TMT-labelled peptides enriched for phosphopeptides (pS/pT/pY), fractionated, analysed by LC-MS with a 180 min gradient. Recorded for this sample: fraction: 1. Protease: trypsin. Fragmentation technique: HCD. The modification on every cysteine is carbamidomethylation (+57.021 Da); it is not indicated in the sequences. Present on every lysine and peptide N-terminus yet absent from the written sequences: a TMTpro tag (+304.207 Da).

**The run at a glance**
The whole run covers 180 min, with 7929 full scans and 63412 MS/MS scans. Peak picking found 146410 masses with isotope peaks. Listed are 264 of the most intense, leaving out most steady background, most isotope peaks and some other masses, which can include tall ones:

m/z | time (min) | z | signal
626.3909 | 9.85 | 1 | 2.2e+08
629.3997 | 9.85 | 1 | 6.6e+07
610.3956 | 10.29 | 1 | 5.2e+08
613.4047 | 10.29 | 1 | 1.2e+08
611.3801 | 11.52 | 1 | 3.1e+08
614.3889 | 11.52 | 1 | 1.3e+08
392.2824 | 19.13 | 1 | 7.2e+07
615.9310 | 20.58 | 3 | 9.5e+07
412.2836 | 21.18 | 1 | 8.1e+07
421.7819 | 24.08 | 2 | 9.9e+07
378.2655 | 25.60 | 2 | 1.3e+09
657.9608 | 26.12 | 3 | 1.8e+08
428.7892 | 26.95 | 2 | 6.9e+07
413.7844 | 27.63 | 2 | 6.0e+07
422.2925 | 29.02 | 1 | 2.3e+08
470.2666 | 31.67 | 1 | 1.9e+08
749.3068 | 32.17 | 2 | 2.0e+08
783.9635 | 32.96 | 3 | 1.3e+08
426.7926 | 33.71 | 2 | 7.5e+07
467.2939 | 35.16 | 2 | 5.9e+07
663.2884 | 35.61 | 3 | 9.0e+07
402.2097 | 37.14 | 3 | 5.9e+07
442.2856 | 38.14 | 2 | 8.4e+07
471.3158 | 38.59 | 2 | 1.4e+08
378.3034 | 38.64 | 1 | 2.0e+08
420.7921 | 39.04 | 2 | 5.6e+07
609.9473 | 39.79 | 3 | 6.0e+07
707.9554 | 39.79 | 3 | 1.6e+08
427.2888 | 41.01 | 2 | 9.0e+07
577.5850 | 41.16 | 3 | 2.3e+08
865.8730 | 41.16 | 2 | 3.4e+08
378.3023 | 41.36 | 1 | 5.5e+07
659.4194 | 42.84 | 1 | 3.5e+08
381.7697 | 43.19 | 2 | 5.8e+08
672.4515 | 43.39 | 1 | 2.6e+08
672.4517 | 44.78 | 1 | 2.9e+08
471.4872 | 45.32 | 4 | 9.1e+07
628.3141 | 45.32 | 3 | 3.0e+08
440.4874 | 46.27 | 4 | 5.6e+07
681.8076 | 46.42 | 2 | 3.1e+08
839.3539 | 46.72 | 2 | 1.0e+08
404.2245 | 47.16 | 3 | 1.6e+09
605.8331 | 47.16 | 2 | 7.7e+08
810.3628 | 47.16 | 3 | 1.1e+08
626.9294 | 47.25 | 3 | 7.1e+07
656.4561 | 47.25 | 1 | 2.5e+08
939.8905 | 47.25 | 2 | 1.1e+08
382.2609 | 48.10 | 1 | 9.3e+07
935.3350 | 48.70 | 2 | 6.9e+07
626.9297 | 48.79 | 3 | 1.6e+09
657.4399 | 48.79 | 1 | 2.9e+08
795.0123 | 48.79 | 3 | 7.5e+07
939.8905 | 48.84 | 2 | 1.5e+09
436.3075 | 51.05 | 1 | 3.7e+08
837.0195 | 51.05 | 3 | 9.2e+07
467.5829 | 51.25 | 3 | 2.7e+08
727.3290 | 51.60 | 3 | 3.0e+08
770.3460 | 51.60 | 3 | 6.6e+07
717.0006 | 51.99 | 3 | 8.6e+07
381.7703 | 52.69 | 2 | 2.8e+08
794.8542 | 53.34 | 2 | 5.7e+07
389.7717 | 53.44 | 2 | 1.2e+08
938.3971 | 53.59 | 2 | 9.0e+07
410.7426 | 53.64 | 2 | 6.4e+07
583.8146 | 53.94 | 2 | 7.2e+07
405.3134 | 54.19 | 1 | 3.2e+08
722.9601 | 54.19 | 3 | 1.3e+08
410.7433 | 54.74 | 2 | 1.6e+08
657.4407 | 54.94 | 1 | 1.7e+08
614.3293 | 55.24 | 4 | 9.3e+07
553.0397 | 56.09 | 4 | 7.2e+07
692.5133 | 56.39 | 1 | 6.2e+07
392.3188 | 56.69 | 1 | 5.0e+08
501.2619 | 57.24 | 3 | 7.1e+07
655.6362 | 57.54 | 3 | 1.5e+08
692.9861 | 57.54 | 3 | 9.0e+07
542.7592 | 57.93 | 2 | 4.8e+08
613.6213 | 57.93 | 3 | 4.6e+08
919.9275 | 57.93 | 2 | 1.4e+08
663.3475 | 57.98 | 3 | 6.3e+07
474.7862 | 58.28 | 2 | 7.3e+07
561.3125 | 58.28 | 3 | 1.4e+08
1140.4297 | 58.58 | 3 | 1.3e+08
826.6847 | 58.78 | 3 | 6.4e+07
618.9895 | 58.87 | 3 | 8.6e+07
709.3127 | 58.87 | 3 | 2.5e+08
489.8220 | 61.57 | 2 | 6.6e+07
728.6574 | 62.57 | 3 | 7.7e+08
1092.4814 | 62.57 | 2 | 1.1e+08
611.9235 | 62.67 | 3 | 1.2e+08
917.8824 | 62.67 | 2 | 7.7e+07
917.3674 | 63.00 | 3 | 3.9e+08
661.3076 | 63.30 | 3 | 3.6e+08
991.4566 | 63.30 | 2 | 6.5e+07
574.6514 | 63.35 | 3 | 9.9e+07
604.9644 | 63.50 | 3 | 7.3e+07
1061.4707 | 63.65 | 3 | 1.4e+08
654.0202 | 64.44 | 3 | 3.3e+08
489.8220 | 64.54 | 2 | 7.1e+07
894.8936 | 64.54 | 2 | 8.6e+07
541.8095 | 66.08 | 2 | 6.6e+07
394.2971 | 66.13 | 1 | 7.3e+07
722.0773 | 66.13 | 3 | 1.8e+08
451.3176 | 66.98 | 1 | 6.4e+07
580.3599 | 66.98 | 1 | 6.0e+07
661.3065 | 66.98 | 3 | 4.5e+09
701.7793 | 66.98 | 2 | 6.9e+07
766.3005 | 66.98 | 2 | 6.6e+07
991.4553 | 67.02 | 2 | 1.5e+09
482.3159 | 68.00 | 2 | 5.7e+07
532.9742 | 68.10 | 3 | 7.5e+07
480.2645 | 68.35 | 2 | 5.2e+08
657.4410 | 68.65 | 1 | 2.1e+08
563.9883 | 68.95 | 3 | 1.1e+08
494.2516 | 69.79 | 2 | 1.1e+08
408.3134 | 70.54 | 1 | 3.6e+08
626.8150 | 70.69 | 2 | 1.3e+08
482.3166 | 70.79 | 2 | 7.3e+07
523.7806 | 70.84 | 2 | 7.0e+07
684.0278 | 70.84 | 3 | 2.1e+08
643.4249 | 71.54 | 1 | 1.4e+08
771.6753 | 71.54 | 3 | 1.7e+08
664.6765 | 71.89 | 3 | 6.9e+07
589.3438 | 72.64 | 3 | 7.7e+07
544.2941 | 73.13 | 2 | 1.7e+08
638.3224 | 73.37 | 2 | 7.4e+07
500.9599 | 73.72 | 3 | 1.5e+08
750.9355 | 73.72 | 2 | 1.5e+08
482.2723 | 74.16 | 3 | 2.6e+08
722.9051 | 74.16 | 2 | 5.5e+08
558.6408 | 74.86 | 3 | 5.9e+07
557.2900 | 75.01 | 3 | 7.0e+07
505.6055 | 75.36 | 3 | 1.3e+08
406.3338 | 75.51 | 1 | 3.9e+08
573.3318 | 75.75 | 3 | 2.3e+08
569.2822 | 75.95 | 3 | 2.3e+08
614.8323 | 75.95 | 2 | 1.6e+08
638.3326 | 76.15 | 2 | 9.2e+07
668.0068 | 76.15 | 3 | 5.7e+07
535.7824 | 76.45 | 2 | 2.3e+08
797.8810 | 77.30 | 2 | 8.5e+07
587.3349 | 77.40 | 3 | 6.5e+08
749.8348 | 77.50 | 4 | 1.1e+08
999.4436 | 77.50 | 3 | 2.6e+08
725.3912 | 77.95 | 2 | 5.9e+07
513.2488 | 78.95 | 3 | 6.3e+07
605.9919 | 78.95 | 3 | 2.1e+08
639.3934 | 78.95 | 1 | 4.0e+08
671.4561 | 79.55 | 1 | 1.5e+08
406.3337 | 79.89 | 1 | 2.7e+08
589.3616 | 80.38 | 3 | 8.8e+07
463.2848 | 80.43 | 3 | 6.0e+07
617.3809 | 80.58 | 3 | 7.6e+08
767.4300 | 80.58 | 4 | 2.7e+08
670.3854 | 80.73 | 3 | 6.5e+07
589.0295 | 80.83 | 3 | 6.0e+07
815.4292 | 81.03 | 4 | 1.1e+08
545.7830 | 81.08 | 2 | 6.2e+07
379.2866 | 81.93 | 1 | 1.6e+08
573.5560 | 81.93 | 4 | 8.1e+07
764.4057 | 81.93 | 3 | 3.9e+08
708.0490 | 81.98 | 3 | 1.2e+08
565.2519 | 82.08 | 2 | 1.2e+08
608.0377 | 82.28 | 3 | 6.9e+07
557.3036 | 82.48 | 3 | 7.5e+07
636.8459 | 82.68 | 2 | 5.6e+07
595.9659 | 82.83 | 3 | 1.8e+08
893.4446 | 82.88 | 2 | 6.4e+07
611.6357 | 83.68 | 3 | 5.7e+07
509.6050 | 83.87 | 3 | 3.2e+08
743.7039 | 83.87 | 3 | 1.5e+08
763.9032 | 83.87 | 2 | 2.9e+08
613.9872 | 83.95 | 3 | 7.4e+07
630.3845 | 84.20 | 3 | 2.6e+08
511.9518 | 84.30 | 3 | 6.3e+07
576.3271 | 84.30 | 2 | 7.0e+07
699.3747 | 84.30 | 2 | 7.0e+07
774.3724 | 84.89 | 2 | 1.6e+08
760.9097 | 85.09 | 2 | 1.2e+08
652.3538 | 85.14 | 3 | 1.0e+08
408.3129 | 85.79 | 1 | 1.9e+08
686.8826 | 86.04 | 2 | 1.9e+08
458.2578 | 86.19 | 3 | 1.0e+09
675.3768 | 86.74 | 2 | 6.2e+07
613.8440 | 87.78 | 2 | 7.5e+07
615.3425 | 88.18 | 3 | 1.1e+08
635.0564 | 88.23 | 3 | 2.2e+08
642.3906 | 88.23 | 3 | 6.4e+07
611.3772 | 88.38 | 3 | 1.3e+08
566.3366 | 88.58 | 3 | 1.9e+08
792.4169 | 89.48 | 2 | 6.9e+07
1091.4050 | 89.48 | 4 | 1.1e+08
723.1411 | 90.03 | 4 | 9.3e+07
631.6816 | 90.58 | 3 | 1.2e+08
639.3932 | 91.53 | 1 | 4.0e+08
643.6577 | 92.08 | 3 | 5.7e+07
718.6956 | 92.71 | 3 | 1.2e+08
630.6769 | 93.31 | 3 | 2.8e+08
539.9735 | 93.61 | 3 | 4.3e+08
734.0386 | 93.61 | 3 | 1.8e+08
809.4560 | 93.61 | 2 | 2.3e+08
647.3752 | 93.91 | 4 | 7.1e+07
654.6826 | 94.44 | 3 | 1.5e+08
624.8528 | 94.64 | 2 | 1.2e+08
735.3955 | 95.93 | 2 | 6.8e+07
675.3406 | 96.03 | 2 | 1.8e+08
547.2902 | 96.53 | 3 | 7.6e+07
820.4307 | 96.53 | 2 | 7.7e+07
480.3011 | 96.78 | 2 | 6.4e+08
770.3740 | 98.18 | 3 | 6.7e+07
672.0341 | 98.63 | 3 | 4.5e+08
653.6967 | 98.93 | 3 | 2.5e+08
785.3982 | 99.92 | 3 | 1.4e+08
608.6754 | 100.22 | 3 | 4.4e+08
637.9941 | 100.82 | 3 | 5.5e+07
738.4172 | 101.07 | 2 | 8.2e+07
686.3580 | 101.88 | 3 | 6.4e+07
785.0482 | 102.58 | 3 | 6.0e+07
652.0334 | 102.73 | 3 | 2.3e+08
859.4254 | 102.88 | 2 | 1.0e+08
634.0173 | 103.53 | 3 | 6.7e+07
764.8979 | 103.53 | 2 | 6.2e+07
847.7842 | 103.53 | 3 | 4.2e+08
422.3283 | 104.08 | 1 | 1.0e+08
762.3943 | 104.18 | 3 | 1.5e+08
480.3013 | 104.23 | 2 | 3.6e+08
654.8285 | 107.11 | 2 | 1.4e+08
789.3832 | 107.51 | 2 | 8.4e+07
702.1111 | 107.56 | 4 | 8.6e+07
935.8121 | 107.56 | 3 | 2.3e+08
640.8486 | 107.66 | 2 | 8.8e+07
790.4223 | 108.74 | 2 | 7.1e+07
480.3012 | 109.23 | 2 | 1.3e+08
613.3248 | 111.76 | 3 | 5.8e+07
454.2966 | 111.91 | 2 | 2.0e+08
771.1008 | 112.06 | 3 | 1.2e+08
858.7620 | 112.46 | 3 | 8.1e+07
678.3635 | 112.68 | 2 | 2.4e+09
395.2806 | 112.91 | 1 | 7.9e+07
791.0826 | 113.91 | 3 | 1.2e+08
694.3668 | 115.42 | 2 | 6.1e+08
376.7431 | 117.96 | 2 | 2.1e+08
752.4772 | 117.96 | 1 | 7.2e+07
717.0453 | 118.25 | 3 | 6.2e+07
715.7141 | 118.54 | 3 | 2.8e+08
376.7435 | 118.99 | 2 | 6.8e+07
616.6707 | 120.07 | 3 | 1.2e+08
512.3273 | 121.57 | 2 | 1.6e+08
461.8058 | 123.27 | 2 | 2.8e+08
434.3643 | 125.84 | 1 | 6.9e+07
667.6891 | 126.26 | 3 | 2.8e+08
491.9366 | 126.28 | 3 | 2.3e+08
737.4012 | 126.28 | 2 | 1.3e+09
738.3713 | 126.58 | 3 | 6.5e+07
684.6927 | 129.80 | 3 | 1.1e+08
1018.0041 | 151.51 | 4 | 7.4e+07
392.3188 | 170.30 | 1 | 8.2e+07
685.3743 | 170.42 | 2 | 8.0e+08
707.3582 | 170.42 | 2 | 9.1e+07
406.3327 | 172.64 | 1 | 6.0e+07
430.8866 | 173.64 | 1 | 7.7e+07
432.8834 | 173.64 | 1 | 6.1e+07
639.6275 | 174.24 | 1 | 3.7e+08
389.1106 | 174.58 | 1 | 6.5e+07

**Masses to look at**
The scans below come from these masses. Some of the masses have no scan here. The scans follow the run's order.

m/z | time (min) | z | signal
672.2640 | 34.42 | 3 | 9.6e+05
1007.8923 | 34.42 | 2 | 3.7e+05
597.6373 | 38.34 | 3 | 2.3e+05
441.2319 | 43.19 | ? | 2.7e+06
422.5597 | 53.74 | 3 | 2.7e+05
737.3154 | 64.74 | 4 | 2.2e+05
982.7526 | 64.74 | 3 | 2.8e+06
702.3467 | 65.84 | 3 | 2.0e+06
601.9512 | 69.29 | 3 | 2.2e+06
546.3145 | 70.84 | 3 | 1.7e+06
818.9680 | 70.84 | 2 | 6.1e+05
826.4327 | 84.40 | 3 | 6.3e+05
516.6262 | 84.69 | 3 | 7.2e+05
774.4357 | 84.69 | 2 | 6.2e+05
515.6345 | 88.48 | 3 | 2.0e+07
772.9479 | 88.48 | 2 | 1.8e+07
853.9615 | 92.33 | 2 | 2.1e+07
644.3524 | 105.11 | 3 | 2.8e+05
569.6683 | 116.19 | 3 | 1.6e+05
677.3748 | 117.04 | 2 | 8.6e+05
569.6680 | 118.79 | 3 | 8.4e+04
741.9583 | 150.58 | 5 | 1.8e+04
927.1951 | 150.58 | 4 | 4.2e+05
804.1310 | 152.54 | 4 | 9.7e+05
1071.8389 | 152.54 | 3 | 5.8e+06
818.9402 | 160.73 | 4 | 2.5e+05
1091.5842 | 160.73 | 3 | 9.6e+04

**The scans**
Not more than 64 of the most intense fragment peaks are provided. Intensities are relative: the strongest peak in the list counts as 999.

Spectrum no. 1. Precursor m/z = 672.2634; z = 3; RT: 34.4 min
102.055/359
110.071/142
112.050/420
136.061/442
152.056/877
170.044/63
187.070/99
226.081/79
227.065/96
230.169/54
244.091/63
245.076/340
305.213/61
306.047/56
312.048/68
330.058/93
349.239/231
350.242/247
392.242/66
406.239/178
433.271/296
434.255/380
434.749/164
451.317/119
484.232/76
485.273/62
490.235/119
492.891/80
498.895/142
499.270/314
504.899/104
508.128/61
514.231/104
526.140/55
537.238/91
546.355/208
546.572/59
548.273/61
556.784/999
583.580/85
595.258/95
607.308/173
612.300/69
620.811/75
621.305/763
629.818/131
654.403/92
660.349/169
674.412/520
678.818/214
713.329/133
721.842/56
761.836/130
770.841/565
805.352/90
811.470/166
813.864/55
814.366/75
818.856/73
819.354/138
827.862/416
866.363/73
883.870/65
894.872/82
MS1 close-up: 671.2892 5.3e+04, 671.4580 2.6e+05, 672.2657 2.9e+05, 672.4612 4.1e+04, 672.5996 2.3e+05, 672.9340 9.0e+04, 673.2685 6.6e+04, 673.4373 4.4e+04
Fragment matches: 556.784 b_7++, 621.305 b_8++, 770.841 b_11-H3PO4++, 674.412 b_3, 827.862 b_12-H3PO4++, 102.055 imm(E), 245.076 y_2-H2O, 499.270 b_6++, 433.271 b_1, 678.818 b_9++, 546.355 b_2, 406.239 b_4++, 811.470 b_4, 434.749 b_5++, 110.071 imm(H), 713.329 b_10-H3PO4++, 187.070 GE internal, 226.081 NE-H2O internal, 612.300 b_8-H2O++, 244.091 NE internal, 305.213 cleaved tag, 548.273 b_7-NH3++
Hits:
1. QLQHGEDEDS(+79.97)DNED | 99%

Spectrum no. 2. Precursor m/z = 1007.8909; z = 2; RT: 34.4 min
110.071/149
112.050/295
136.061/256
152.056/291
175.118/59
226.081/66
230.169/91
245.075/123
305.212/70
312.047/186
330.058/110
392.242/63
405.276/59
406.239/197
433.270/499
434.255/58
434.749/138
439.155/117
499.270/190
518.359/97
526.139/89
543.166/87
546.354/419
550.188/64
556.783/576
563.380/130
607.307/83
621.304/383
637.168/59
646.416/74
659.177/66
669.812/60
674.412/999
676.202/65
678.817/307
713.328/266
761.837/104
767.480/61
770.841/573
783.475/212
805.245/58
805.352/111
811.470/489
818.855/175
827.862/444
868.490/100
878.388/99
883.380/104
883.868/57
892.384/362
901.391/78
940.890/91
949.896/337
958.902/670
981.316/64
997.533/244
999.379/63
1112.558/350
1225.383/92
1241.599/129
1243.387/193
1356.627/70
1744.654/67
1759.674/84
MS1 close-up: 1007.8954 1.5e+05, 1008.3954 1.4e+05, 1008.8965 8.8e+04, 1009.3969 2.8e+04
Same neutral mass as scan 1, in a different charge state and at about the same time. Shared peaks include scan 1's b_1, b_2, b_3, b_4, b_7++, b_8++ and b_9++.
Fragment matches: 674.412 b_3, 958.902 parent-H3PO4++, 556.783 b_7++, 770.841 b_11-H3PO4++, 433.270 b_1, 811.470 b_4, 827.862 b_12-H3PO4++, 546.354 b_2, 621.304 b_8++, 892.384 b_13-H3PO4++, 1112.558 b_7, 678.817 b_9++, 713.328 b_10-H3PO4++, 997.533 b_6, 783.475 a_4, 1243.387 y_11-H3PO4, 110.071 imm(H), 1241.599 b_8, 245.075 y_2-H2O, 439.155 HGED internal, 868.490 b_5, 518.359 a_2, 646.416 a_3, 305.212 cleaved tag, 1356.627 b_9, 676.202 y_6-H3PO4, 999.379 parent-NH3++, 669.812 b_9-H2O++, 405.276 a_1, 805.245 y_7-H3PO4
Hits:
1. QLQHGEDEDS(+79.97)DNED | 99%

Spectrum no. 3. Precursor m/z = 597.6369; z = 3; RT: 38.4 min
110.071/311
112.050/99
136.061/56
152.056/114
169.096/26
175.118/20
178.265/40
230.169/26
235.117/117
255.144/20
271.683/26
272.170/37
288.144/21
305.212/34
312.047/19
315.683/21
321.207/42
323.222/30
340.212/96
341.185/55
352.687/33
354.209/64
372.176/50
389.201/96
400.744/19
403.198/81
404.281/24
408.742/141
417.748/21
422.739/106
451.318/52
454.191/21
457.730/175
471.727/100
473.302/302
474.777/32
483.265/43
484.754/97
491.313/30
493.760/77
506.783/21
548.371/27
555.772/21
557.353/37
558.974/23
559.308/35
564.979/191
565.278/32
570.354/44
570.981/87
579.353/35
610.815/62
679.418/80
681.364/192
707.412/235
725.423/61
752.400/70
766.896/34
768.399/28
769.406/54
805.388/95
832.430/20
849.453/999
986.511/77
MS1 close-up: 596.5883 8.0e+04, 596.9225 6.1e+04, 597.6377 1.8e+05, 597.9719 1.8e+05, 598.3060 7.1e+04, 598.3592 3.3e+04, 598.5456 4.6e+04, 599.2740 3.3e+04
Fragment matches: 849.453 y_8, 110.071 imm(H), 473.302 b_2-H3PO4, 707.412 b_4-H3PO4, 681.364 y_6, 564.979 parent-H3PO4+++, 235.117 PH internal, 422.739 b_5-H3PO4++, 471.727 b_5++, 484.754 y_9-H2O++, 805.388 b_4, 403.198 b_4++, 493.760 y_9++, 986.511 y_9, 752.400 y_7, 354.209 b_4-H3PO4++, 610.815 y_11++, 341.185 y_6++, 372.176 PHH internal, 570.354 b_3-H3PO4, 483.265 y_4, 272.170 y_2, 305.212 cleaved tag, 169.096 PA internal, 404.281 b_1, 555.772 b_7++, 506.783 b_7-H3PO4++, 832.430 y_8-NH3, 255.144 y_2-NH3, 175.118 y_1
Hits:
1. VS(+79.97)PHHPAPTPNPR | 99%

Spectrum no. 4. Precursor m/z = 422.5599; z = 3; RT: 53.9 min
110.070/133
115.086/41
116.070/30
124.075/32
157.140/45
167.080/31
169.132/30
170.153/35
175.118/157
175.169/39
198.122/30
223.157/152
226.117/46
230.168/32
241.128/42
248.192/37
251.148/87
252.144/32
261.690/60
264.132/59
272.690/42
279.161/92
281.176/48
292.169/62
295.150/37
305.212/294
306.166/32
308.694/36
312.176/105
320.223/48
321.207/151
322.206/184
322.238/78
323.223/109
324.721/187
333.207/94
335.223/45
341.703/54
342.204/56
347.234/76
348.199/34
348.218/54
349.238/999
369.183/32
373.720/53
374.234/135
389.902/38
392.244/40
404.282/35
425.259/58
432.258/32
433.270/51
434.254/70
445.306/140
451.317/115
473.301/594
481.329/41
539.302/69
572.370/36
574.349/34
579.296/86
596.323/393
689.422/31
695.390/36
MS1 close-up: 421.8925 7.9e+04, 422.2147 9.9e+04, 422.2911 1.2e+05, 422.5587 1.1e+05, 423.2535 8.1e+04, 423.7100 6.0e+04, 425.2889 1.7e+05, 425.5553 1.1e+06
Fragment matches: 473.301 b_2-H3PO4, 596.323 y_5, 305.212 cleaved tag, 175.118 y_1, 110.070 imm(H), 312.176 y_2, 579.296 y_5-NH3, 539.302 y_4, 425.259 y_3, 389.902 parent-H3PO4+++, 295.150 y_2-NH3, 695.390 y_6, 572.370 b_3-H3PO4, 348.199 y_6++
Hits:
1. S(+79.97)VVGNLHR | 99%

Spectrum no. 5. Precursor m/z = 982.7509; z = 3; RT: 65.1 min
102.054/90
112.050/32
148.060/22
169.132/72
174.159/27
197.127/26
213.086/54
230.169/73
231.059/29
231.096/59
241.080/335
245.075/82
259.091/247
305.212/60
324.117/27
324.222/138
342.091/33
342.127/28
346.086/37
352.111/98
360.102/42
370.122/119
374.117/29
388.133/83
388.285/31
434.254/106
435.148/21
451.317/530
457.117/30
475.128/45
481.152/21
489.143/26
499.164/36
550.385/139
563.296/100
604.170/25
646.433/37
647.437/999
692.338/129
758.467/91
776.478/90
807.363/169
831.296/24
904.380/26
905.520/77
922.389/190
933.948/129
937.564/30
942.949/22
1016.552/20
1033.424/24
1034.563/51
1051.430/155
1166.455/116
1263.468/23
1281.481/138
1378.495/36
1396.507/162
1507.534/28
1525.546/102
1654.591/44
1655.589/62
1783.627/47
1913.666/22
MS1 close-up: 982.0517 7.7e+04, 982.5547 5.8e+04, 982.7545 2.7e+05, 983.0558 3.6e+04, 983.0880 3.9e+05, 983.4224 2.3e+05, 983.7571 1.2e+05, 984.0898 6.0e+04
Fragment matches: 647.437 y_3, 451.317 y_1, 241.080 EE-H2O internal, 259.091 EE internal, 922.389 b_5, 807.363 b_4, 1396.507 b_9, 1051.430 b_6, 550.385 y_2, 324.222 y_3++, 1281.481 b_8, 692.338 b_3, 370.122 EEE-H2O internal, 1166.455 b_7, 434.254 b_1, 1525.546 b_10, 563.296 b_2, 758.467 y_4-H2O, 776.478 y_4, 102.054 imm(E), 388.133 EEE internal, 245.075 ED internal, 905.520 y_5, 169.132 PV-CO internal, 1655.589 b_11 isotope, 305.212 cleaved tag, 231.096 EE-CO internal, 1034.563 y_6, 1783.627 b_12, 475.128 DDED internal, 1654.591 b_11, 360.102 EDD internal, 346.086 DDD internal, 1378.495 b_9-H2O, 342.091 EDD-H2O internal, 231.059 DD internal, 374.117 EED internal, 1507.534 b_10-H2O, 197.127 PV internal, 489.143 EEDD internal, 904.380 b_5-H2O, 1033.424 b_6-H2O, 1263.468 b_8-H2O, 1016.552 y_6-H2O
Hits:
1. EEEDDEDDDEEEEEEEPVK | 99%

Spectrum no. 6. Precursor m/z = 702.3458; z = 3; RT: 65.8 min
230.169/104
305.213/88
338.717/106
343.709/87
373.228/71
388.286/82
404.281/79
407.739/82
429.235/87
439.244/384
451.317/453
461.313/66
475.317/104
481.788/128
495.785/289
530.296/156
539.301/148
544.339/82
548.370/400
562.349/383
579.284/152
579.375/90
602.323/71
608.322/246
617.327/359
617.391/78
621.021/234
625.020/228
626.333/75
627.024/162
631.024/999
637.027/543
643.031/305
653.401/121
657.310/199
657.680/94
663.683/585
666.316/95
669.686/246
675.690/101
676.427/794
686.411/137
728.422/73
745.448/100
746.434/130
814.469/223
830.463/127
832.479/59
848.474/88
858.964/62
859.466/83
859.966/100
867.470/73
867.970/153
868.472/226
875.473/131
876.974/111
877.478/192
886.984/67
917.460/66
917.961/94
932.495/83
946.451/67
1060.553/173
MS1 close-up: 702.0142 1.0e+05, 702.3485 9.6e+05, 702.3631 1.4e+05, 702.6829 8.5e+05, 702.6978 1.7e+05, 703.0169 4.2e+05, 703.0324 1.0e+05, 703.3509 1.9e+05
Fragment matches: 676.427 y_3, 451.317 y_1, 439.244 b_5-H3PO4++, 562.349 y_2-NH3, 495.785 b_6-H3PO4++, 669.686 parent-H3PO4+++, 877.478 b_5-H3PO4, 579.284 b_7-H2O++, 539.301 b_7-H3PO4++, 338.717 y_3++, 745.448 y_4-H3PO4, 666.316 b_9-H3PO4++, 579.375 y_2, 305.213 cleaved tag, 373.228 y_4-H3PO4++, 461.313 b_1, 832.479 y_5-H3PO4
Hits:
1. RYPSS(+79.97)ISSS(+79.97)PQK | 75%
2. RYPS(+79.97)SISSS(+79.97)PQK | 10%
3. RYPSS(+79.97)IS(+79.97)SSPQK | 5%
4. RYPSS(+79.97)ISS(+79.97)SPQK | 5%
These differ only in where the modification sits.

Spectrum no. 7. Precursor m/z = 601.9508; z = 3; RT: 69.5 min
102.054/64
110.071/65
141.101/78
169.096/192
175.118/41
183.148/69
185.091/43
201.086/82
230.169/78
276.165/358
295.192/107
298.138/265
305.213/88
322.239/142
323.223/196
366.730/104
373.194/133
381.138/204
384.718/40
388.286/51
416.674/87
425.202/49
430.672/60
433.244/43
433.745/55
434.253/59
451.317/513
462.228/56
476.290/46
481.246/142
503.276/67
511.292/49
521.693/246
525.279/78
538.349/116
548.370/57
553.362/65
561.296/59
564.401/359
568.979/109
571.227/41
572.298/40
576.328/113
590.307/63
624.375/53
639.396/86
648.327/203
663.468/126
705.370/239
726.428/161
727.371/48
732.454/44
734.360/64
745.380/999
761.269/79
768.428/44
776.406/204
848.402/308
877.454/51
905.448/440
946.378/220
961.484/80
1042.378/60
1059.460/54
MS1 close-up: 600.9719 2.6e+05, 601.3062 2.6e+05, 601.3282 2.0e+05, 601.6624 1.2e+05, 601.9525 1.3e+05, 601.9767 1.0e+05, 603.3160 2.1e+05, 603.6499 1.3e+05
Fragment matches: 745.380 y_7, 276.165 y_2, 848.402 b_6-H3PO4, 946.378 b_6, 648.327 y_6, 373.194 y_7++, 305.213 cleaved tag, 961.484 b_7-H3PO4, 503.276 b_2-H3PO4, 734.360 b_5-H3PO4, 102.054 imm(E), 590.307 b_3-H3PO4, 561.296 y_5, 462.228 y_4, 1059.460 b_7, 727.371 y_7-H2O, 175.118 y_1
Hits:
1. S(+79.97)ESSGNLPSVADTR | 45%
2. SES(+79.97)SGNLPSVADTR | 35%
3. SESS(+79.97)GNLPSVADTR | 15%
These differ only in where the modification sits.

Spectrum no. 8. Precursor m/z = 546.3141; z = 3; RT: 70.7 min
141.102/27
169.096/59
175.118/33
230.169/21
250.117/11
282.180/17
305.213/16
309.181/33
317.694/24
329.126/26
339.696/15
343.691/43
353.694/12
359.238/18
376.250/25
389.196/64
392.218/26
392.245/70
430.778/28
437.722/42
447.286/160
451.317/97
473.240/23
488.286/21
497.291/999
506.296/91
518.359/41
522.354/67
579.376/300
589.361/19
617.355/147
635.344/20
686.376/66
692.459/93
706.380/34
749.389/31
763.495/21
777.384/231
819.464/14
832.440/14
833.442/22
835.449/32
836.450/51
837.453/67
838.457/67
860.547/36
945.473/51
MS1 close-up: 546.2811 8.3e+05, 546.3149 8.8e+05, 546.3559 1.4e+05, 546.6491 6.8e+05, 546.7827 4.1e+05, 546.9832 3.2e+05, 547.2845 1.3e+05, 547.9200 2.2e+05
Fragment matches: 579.376 y_3, 777.384 b_5, 617.355 b_4, 451.317 y_1, 692.459 y_4, 392.245 b_1, 522.354 y_2, 945.473 b_7, 860.547 y_6, 749.389 a_5, 430.778 y_6++, 329.126 ACP internal, 763.495 y_5, 589.361 a_4, 282.180 PAL internal, 305.213 cleaved tag
Hits:
1. SPGACPALGAK | 99%

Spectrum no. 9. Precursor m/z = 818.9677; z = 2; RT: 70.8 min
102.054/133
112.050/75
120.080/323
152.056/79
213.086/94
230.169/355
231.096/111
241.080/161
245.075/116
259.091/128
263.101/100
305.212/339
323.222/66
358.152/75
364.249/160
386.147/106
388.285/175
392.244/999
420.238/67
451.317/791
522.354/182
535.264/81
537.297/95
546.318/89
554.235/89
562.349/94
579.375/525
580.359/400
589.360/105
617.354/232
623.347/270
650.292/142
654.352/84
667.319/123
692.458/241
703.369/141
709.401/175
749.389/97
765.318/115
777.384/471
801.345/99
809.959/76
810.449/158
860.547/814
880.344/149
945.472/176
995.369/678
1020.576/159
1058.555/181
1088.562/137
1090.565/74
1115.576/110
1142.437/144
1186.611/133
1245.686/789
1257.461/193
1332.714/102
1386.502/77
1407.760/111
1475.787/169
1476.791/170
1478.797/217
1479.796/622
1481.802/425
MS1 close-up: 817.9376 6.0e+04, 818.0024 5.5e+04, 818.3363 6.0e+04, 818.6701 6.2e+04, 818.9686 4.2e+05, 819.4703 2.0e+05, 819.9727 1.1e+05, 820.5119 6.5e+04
The same neutral mass as scan 8, in a different charge state and at about the same time. The peaks in common include scan 8's b_4, b_5, b_7, y_1, y_2, y_3, y_4 and y_6.
Fragment matches: 392.244 b_1, 860.547 y_6, 451.317 y_1, 1245.686 y_10, 579.375 y_3, 777.384 b_5, 305.212 cleaved tag, 623.347 y_10++, 692.458 y_4, 617.354 b_4, 522.354 y_2, 1058.555 b_8, 945.472 b_7, 364.249 a_1, 1020.576 y_7, 810.449 parent-NH3++, 1186.611 b_10, 1115.576 b_9, 386.147 PGAC internal, 589.360 a_4, 749.389 a_5, 562.349 y_3-NH3, 546.318 b_3, 554.235 PGACPA internal, 809.959 parent-H2O++
Hits:
1. SPGACPALGAK | 99%

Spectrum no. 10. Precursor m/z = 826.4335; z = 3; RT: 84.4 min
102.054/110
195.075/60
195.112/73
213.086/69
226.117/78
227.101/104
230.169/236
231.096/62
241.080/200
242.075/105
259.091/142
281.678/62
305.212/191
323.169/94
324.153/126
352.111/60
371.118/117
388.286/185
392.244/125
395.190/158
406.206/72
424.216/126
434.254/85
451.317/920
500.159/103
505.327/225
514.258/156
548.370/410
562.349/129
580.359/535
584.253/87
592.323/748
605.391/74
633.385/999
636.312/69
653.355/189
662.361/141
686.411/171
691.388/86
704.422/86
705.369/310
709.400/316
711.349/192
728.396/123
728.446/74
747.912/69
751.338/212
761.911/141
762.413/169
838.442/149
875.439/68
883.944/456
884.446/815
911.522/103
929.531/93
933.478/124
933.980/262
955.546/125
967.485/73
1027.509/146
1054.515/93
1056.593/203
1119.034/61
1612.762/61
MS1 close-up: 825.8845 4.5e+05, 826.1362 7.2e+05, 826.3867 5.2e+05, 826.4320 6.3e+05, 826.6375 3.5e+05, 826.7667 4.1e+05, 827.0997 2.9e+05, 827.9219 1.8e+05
Fragment matches: 633.385 b_3, 451.317 y_1, 548.370 y_2, 505.327 b_2, 1056.593 b_7, 711.349 y_10++, 305.212 cleaved tag, 395.190 PPEA internal, 514.258 y_6++, 1027.509 y_6, 662.361 y_10-H3PO4++, 424.216 PPQT internal, 324.153 PPE internal, 392.244 b_1, 955.546 b_6, 102.054 imm(E), 323.169 QPP internal, 929.531 y_6-H3PO4, 704.422 y_4-H3PO4, 605.391 a_3
Hits:
1. SIQPPQTPPEAPQSS(+79.97)PK | 80%
2. SIQPPQTPPEAPQS(+79.97)SPK | 20%
These differ only in where the modification sits.

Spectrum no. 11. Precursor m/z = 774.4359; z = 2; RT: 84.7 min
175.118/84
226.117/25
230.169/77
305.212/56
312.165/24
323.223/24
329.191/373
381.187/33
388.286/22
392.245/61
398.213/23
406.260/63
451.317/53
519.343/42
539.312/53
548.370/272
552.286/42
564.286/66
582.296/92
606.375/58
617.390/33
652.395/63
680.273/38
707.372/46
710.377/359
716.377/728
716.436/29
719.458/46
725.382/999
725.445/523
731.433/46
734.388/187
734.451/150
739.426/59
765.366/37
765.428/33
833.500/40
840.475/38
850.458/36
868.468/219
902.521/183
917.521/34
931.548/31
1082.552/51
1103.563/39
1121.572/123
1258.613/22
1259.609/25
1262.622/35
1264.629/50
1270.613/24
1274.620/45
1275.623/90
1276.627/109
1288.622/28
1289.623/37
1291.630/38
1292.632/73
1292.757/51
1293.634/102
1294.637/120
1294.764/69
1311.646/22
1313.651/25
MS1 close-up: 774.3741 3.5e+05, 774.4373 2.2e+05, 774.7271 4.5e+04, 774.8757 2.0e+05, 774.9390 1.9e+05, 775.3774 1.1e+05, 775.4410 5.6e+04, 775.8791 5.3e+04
Fragment matches: 725.445 parent-H3PO4++, 548.370 y_2, 902.521 b_6-H3PO4, 406.260 b_1, 606.375 b_3, 305.212 cleaved tag, 451.317 y_1, 719.458 b_4, 731.433 y_4-H3PO4, 519.343 b_2, 833.500 b_5, 617.390 y_3-H3PO4, 765.428 parent-H2O++, 931.548 y_6-H3PO4
Hits:
1. TISINS(+79.97)PK | 99%

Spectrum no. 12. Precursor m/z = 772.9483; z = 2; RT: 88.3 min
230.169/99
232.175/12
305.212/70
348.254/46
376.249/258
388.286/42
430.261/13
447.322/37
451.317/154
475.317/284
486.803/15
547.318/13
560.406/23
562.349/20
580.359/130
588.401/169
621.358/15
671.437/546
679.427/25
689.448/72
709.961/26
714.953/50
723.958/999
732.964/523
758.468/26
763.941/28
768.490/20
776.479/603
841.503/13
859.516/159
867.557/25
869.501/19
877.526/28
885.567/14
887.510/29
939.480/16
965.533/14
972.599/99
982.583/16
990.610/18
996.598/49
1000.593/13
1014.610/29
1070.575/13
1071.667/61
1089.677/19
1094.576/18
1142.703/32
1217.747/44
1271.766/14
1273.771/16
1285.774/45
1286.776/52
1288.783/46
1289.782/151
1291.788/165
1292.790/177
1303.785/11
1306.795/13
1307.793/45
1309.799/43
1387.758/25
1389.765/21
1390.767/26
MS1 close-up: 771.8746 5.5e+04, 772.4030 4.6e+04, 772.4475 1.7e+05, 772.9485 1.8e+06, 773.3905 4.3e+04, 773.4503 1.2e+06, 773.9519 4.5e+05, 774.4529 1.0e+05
Fragment matches: 723.958 parent-H3PO4++, 776.479 y_4, 671.437 b_4-H3PO4, 475.317 b_2, 376.249 b_1, 588.401 b_3, 859.516 y_5-H3PO4, 451.317 y_1, 580.359 y_2, 972.599 y_6-H3PO4, 305.212 cleaved tag, 1071.667 y_7-H3PO4, 996.598 b_7-H3PO4, 348.254 a_1, 447.322 a_2, 763.941 parent-H2O++, 758.468 y_4-H2O, 867.557 b_6-H3PO4, 679.427 y_3, 560.406 a_3, 562.349 y_2-H2O, 768.490 b_5-H3PO4, 1094.576 b_7, 939.480 y_5-H2O, 486.803 y_6-H3PO4++, 965.533 b_6, 1070.575 y_6, 430.261 y_5-H3PO4++
Hits:
1. AVIT(+79.97)PVEK | 99%

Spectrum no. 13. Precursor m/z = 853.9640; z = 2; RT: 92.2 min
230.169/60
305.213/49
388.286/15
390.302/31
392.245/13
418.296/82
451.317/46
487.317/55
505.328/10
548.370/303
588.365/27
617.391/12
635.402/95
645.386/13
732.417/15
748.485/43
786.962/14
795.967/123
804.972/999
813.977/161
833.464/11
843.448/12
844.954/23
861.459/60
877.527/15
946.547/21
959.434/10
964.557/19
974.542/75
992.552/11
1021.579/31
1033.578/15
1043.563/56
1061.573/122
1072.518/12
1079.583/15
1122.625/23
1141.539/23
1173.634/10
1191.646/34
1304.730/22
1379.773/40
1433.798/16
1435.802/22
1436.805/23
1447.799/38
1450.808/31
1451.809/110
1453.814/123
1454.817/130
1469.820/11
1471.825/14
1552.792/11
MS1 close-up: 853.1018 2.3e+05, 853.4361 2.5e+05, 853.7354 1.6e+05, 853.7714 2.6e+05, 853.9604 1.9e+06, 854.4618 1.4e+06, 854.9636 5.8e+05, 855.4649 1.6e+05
Fragment matches: 804.972 parent-H3PO4++, 548.370 y_2, 1061.573 b_8-H3PO4, 635.402 y_3, 418.296 b_1, 974.542 b_7-H3PO4, 861.459 b_6-H3PO4, 487.317 b_2-H3PO4, 305.213 cleaved tag, 451.317 y_1, 748.485 y_4, 1191.646 y_9-H3PO4, 1021.579 y_7, 390.302 a_1, 588.365 b_3-H3PO4, 1122.625 y_8, 844.954 parent-H2O++, 1141.539 b_8-H2O, 946.547 y_6-H2O, 964.557 y_6, 732.417 b_5-H3PO4, 877.527 y_5, 645.386 b_4-H3PO4, 617.391 y_3-H2O, 1072.518 b_7, 959.434 b_6
Hits:
1. LS(+79.97)TGSELSPK | 80%
2. LST(+79.97)GSELSPK | 15%
These differ only in where the modification sits.

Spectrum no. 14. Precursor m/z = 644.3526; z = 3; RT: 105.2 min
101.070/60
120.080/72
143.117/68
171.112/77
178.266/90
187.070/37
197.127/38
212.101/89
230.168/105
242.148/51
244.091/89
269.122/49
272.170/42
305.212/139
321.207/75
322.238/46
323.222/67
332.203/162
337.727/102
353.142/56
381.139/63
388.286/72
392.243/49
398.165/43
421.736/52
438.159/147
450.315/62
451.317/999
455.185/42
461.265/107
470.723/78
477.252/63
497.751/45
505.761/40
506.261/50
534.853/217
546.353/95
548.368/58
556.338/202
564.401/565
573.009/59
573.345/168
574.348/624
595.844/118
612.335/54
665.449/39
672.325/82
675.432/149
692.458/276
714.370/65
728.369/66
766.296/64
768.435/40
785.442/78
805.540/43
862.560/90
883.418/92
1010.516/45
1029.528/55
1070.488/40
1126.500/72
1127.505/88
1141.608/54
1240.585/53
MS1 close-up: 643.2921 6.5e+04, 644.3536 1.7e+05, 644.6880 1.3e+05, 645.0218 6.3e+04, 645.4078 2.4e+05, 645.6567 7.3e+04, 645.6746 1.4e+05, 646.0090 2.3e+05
Fragment matches: 451.317 y_1, 574.348 b_3-H3PO4, 564.401 y_2, 692.458 y_3, 675.432 y_3-NH3, 305.212 cleaved tag, 461.265 b_2-H3PO4, 883.418 b_5, 862.560 y_5, 212.101 PN internal, 244.091 GEG internal, 1127.505 b_8 isotope, 672.325 b_3, 785.442 b_5-H3PO4, 171.112 GL internal, 1126.500 b_8, 143.117 GL-CO internal, 101.070 imm(Q), 1141.608 b_9-H3PO4, 242.148 LQ internal, 269.122 PNG internal, 392.243 b_1, 398.165 PNGE internal, 805.540 y_4, 455.185 PNGEG internal, 187.070 GE internal
Hits:
1. SS(+79.97)LPNGEGLQLK | 95%

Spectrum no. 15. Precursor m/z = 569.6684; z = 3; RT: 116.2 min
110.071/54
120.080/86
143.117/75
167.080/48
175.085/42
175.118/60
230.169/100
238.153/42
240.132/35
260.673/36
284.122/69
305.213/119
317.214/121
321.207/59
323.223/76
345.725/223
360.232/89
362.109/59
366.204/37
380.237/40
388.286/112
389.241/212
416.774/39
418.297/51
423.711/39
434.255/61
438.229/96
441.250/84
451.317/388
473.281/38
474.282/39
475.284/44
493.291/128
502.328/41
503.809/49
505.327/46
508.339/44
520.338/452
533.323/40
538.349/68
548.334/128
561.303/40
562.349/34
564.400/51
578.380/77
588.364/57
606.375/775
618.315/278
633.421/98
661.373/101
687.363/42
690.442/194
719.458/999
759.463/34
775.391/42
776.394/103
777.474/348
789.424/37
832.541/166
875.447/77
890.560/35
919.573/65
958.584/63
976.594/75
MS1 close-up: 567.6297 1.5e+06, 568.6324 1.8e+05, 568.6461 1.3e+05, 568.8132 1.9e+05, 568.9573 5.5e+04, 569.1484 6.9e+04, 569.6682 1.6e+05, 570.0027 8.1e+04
Fragment matches: 719.458 b_4, 606.375 b_3, 520.338 y_2-H3PO4, 451.317 y_1, 777.474 y_5-H3PO4, 618.315 y_2, 345.725 y_4-H3PO4++, 389.241 y_5-H3PO4++, 690.442 y_4-H3PO4, 832.541 b_5, 493.291 b_2, 317.214 y_3-H3PO4++, 305.213 cleaved tag, 633.421 y_3-H3PO4, 438.229 y_5++, 578.380 a_3, 875.447 y_5, 976.594 b_7, 919.573 b_6, 958.584 b_7-H2O, 588.364 b_3-H2O, 475.284 b_2-H2O, 502.328 y_7-H3PO4++, 366.204 y_3++, 260.673 y_2-H3PO4++, 890.560 y_6-H3PO4
Hits:
1. STIIISGIS(+79.97)K | 99%

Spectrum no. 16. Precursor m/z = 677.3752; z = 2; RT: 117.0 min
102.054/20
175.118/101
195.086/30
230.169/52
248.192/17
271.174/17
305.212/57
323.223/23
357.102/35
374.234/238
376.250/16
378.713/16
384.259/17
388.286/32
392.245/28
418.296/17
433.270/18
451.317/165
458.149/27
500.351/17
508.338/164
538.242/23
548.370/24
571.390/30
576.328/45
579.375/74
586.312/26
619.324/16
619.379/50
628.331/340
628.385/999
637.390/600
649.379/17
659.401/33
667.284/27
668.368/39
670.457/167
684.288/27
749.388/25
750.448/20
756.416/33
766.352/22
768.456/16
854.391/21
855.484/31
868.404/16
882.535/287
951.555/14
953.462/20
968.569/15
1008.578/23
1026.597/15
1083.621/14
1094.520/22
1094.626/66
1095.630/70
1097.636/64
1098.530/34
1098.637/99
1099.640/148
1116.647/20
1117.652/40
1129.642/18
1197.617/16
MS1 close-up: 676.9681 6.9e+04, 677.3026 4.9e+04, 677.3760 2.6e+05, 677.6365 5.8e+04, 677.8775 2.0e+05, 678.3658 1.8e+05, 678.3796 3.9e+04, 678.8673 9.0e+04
Fragment matches: 628.385 parent-H3PO4++, 882.535 y_8, 670.457 y_6, 175.118 y_1, 305.212 cleaved tag, 668.368 parent-H2O++, 756.416 b_5-H3PO4, 855.484 b_6-H3PO4, 571.390 y_5, 684.288 b_3, 586.312 b_3-H3PO4, 854.391 b_5, 953.462 b_6, 500.351 y_4, 384.259 y_3-NH3, 271.174 y_2-NH3, 768.456 y_7-NH3, 968.569 b_7-H3PO4
Hits:
1. S(+79.97)PDVAVLLR | 99%

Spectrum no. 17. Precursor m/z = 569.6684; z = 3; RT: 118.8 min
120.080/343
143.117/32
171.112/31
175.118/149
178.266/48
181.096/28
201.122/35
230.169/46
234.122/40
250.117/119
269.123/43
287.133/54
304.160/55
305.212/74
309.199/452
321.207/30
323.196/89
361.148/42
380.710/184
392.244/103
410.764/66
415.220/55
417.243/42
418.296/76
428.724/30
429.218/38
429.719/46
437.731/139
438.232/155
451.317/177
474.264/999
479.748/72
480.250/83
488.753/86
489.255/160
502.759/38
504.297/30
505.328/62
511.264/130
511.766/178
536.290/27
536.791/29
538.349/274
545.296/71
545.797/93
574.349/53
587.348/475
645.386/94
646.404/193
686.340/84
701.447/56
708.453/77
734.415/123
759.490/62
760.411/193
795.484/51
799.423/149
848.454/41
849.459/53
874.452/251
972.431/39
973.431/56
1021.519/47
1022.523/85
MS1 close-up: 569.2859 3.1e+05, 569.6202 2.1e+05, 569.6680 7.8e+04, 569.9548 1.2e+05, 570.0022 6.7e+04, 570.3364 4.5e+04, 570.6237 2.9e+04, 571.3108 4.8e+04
Fragment matches: 538.349 y_2, 451.317 y_1, 799.423 b_4, 392.244 b_1, 686.340 b_3, 708.453 y_4, 305.212 cleaved tag, 701.447 b_4-H3PO4, 795.484 y_5
Hits:
1. ST(+79.97)IIISGISK | 85%

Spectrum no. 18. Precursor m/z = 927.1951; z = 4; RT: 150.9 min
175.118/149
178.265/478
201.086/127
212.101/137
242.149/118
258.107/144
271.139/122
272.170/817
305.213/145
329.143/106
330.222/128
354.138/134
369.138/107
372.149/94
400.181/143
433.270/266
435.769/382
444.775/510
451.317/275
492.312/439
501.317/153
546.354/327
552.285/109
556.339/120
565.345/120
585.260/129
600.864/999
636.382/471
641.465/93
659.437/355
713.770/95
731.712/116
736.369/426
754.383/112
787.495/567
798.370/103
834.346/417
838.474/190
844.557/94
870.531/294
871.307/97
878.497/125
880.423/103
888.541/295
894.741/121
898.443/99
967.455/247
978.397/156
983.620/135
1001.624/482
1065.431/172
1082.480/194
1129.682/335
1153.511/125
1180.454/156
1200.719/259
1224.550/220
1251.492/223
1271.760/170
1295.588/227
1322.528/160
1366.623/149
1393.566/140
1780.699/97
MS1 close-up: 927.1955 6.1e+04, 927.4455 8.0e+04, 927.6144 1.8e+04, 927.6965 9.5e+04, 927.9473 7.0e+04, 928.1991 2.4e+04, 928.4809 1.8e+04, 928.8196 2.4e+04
Fragment matches: 272.170 y_2, 787.495 b_4, 1001.624 b_6, 736.369 y_8-H3PO4, 834.346 y_8, 659.437 b_3, 1129.682 b_7, 546.354 b_2, 888.541 b_5, 870.531 b_5-H2O, 433.270 b_1, 1200.719 b_8, 967.455 y_11-H3PO4, 1295.588 y_15-H3PO4, 1251.492 y_13, 1224.550 y_14-H3PO4, 1082.480 y_12-H3PO4, 1065.431 y_11, 1271.760 b_9, 1322.528 y_14, 1180.454 y_12, 978.397 y_10, 175.118 y_1, 1366.623 y_16-H3PO4, 305.213 cleaved tag, 258.107 AEG internal, 400.181 QAAE internal, 1393.566 y_15, 212.101 GPG internal, 983.620 b_6-H2O, 201.086 AE internal, 1153.511 y_13-H3PO4, 271.139 QAA internal, 242.149 LQ internal, 552.285 y_6-H3PO4, 329.143 AAEG internal, 880.423 y_10-H3PO4
Hits:
1. QLLQTLQAAEGEAAAAGAGDAAAAADSGSPSGPGS(+79.97)PR | 90%

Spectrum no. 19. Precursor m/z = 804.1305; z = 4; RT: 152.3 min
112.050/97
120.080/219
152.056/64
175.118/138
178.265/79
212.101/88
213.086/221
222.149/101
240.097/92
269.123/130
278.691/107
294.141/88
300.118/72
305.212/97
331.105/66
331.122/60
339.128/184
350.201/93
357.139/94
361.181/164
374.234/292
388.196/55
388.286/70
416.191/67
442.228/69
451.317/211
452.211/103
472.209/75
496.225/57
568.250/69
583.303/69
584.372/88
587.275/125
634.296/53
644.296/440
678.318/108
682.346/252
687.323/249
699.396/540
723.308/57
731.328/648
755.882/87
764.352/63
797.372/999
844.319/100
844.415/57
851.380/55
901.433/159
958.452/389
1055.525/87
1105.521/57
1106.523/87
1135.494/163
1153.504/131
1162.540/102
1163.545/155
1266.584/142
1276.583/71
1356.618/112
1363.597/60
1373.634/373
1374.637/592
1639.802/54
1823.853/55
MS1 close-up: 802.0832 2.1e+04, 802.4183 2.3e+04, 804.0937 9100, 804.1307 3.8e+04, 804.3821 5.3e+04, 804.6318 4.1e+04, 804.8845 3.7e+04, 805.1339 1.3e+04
Fragment matches: 797.372 b_4, 731.328 y_7, 1374.637 y_14 isotope, 699.396 b_4-H3PO4, 644.296 y_6, 958.452 y_10, 1373.634 y_14, 682.346 b_3, 687.323 y_14++, 213.086 DP internal, 120.080 imm(F), 361.181 y_3, 1135.494 b_8-H2O, 901.433 y_9, 1266.584 b_9, 175.118 y_1, 1153.504 b_8, 269.123 PNG internal, 587.275 y_5, 1356.618 y_14-NH3, 678.318 y_14-H2O++, 1162.540 y_12, 305.212 cleaved tag, 357.139 PDSG internal, 584.372 b_3-H3PO4, 294.141 y_5++, 212.101 PN internal, 1055.525 b_8-H3PO4, 472.209 b_1, 300.118 PDS internal, 1276.583 y_13, 583.303 PDSGLL internal, 416.191 PNGF internal, 844.415 y_8, 1105.521 y_11
Hits:
1. S(+79.97)PLDPDSGLLSCTLPNGFGGLSGPEGER | 99%

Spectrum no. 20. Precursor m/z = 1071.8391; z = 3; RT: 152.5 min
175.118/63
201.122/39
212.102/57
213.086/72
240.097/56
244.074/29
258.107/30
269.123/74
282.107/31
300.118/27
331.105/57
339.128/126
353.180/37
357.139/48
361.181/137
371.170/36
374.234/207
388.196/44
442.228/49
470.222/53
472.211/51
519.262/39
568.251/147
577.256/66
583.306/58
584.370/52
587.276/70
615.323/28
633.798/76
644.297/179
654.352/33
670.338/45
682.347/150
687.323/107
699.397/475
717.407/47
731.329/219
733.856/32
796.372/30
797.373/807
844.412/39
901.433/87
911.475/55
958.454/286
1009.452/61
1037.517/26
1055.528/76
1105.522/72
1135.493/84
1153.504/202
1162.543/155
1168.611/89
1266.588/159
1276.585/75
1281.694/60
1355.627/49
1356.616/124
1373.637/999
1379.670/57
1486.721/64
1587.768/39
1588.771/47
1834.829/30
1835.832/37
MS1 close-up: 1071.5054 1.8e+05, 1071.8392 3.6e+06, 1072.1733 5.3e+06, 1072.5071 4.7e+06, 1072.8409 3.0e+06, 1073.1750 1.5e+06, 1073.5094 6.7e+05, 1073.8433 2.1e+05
The same neutral mass as scan 19, in a different charge state and at about the same time. The peaks in common include that scan's y_8, y_9, y_10, y_11, y_12, y_13, y_14 and y_14++.
Fragment matches: 1373.637 y_14, 797.373 b_4, 699.397 b_4-H3PO4, 958.454 y_10, 731.329 y_7, 1153.504 b_8, 644.297 y_6, 1266.588 b_9, 1162.543 y_12, 682.347 b_3, 361.181 y_3, 1356.616 y_14-NH3, 687.323 y_14++, 1168.611 b_9-H3PO4, 901.433 y_9, 1135.493 b_8-H2O, 1055.528 b_8-H3PO4, 1276.585 y_13, 269.123 PNG internal, 213.086 DP internal, 1105.522 y_11, 587.276 y_5, 1486.721 y_15, 175.118 y_1, 1009.452 b_6, 1281.694 b_10-H3PO4, 583.306 PDSGLL internal, 1379.670 b_10, 212.102 PN internal, 911.475 b_6-H3PO4, 470.222 PDSGL internal, 584.370 b_3-H3PO4, 472.211 b_1, 1355.627 y_14-H2O, 357.139 PDSG internal, 1588.771 y_16 isotope, 201.122 LS internal, 844.412 y_8, 1587.768 y_16, 1835.832 y_18 isotope, 654.352 a_3, 282.107 PDS-H2O internal, 1834.829 y_18, 300.118 PDS internal
Hits:
1. S(+79.97)PLDPDSGLLSCTLPNGFGGLSGPEGER | 99%

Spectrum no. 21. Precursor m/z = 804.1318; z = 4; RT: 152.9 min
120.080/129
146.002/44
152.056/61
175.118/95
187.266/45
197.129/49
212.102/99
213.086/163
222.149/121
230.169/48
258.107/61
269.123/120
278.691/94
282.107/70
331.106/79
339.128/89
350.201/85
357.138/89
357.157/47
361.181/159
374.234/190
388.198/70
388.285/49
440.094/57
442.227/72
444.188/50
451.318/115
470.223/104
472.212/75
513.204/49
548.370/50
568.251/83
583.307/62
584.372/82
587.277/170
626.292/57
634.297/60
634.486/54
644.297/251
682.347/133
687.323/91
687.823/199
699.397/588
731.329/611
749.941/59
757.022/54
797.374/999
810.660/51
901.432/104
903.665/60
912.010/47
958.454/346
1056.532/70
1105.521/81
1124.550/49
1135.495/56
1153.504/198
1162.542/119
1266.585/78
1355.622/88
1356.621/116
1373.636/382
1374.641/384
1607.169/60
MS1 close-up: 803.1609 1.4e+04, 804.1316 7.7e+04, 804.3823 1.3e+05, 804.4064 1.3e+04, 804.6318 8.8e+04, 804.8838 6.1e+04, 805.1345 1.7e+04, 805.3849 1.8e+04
Same neutral mass as scan 20, in a different charge state and at about the same time. The peaks in common include that scan's y_6, y_7, y_9, y_10, y_11, y_12, y_14 and y_14++.
Fragment matches: 797.374 b_4, 731.329 y_7, 699.397 b_4-H3PO4, 1374.641 y_14 isotope, 1373.636 y_14, 958.454 y_10, 644.297 y_6, 1153.504 b_8, 587.277 y_5, 213.086 DP internal, 361.181 y_3, 682.347 b_3, 120.080 imm(F), 269.123 PNG internal, 1162.542 y_12, 1356.621 y_14-NH3, 470.223 PDSGL internal, 901.432 y_9, 212.102 PN internal, 175.118 y_1, 687.323 y_14++, 357.138 PDSG internal, 1355.622 y_14-H2O, 584.372 b_3-H3PO4, 1105.521 y_11, 1266.585 b_9, 472.212 b_1, 583.307 PDSGLL internal, 626.292 y_6-H2O, 1135.495 b_8-H2O
Hits:
1. S(+79.97)PLDPDSGLLSCTLPNGFGGLSGPEGER | 99%

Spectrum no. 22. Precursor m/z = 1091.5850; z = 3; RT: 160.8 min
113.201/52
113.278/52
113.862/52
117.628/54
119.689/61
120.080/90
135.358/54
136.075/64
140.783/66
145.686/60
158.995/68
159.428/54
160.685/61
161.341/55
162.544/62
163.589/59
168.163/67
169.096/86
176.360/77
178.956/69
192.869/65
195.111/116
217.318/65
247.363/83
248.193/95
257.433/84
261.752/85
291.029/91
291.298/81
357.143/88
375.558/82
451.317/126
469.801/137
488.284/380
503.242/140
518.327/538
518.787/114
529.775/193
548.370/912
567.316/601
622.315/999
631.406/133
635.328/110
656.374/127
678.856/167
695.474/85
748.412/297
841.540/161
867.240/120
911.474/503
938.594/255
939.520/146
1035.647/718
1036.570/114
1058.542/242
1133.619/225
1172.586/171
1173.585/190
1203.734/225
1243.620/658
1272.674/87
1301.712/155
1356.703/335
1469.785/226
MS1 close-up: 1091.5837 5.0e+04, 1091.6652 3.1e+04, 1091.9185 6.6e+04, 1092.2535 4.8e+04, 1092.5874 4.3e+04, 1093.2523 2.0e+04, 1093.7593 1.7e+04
Fragment matches: 548.370 y_2, 1035.647 y_7-H3PO4, 1243.620 b_9, 567.316 y_7++, 518.327 y_7-H3PO4++, 911.474 b_6, 1356.703 b_10, 748.412 b_5, 938.594 y_6-H3PO4, 1058.542 b_7, 1469.785 b_11, 1133.619 y_7, 1203.734 y_9-H3PO4, 1173.585 b_8 isotope, 1172.586 b_8, 841.540 y_5-H3PO4, 1301.712 y_9, 939.520 y_5, 469.801 y_6-H3PO4++, 631.406 y_3-H3PO4, 451.317 y_1, 195.111 PP internal, 1036.570 y_6, 518.787 y_6++, 635.328 b_4, 120.080 imm(F), 169.096 PA internal, 136.075 imm(Y)
Hits:
1. EGSGLYFNAIISTSNIPAPPPIT(+79.97)PK | 99%

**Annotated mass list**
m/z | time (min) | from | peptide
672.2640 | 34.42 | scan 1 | QLQHGEDEDS(+79.97)DNED
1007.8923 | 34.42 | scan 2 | QLQHGEDEDS(+79.97)DNED
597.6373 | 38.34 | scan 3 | VS(+79.97)PHHPAPTPNPR
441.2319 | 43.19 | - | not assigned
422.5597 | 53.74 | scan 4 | S(+79.97)VVGNLHR
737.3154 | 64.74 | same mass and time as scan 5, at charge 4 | EEEDDEDDDEEEEEEEPVK
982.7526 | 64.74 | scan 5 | EEEDDEDDDEEEEEEEPVK
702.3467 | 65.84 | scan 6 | RYPSS(+79.97)ISSS(+79.97)PQK (site uncertain)
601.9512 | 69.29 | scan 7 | S(+79.97)ESSGNLPSVADTR (site uncertain)
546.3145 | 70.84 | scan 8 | SPGACPALGAK
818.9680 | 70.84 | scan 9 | SPGACPALGAK
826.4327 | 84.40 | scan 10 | SIQPPQTPPEAPQSS(+79.97)PK (site uncertain)
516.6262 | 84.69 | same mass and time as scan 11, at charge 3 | TISINS(+79.97)PK
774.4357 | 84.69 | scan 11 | TISINS(+79.97)PK
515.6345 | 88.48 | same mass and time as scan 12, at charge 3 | AVIT(+79.97)PVEK
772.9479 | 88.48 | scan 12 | AVIT(+79.97)PVEK
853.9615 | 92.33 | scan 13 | LS(+79.97)TGSELSPK (site uncertain)
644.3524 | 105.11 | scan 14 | SS(+79.97)LPNGEGLQLK
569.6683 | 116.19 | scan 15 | STIIISGIS(+79.97)K
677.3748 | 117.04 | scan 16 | S(+79.97)PDVAVLLR
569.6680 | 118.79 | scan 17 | ST(+79.97)IIISGISK
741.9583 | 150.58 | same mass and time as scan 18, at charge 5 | QLLQTLQAAEGEAAAAGAGDAAAAADSGSPSGPGS(+79.97)PR
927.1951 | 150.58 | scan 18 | QLLQTLQAAEGEAAAAGAGDAAAAADSGSPSGPGS(+79.97)PR
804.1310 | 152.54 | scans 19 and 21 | S(+79.97)PLDPDSGLLSCTLPNGFGGLSGPEGER
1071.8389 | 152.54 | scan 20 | S(+79.97)PLDPDSGLLSCTLPNGFGGLSGPEGER
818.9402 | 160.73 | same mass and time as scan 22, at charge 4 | EGSGLYFNAIISTSNIPAPPPIT(+79.97)PK
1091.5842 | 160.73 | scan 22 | EGSGLYFNAIISTSNIPAPPPIT(+79.97)PK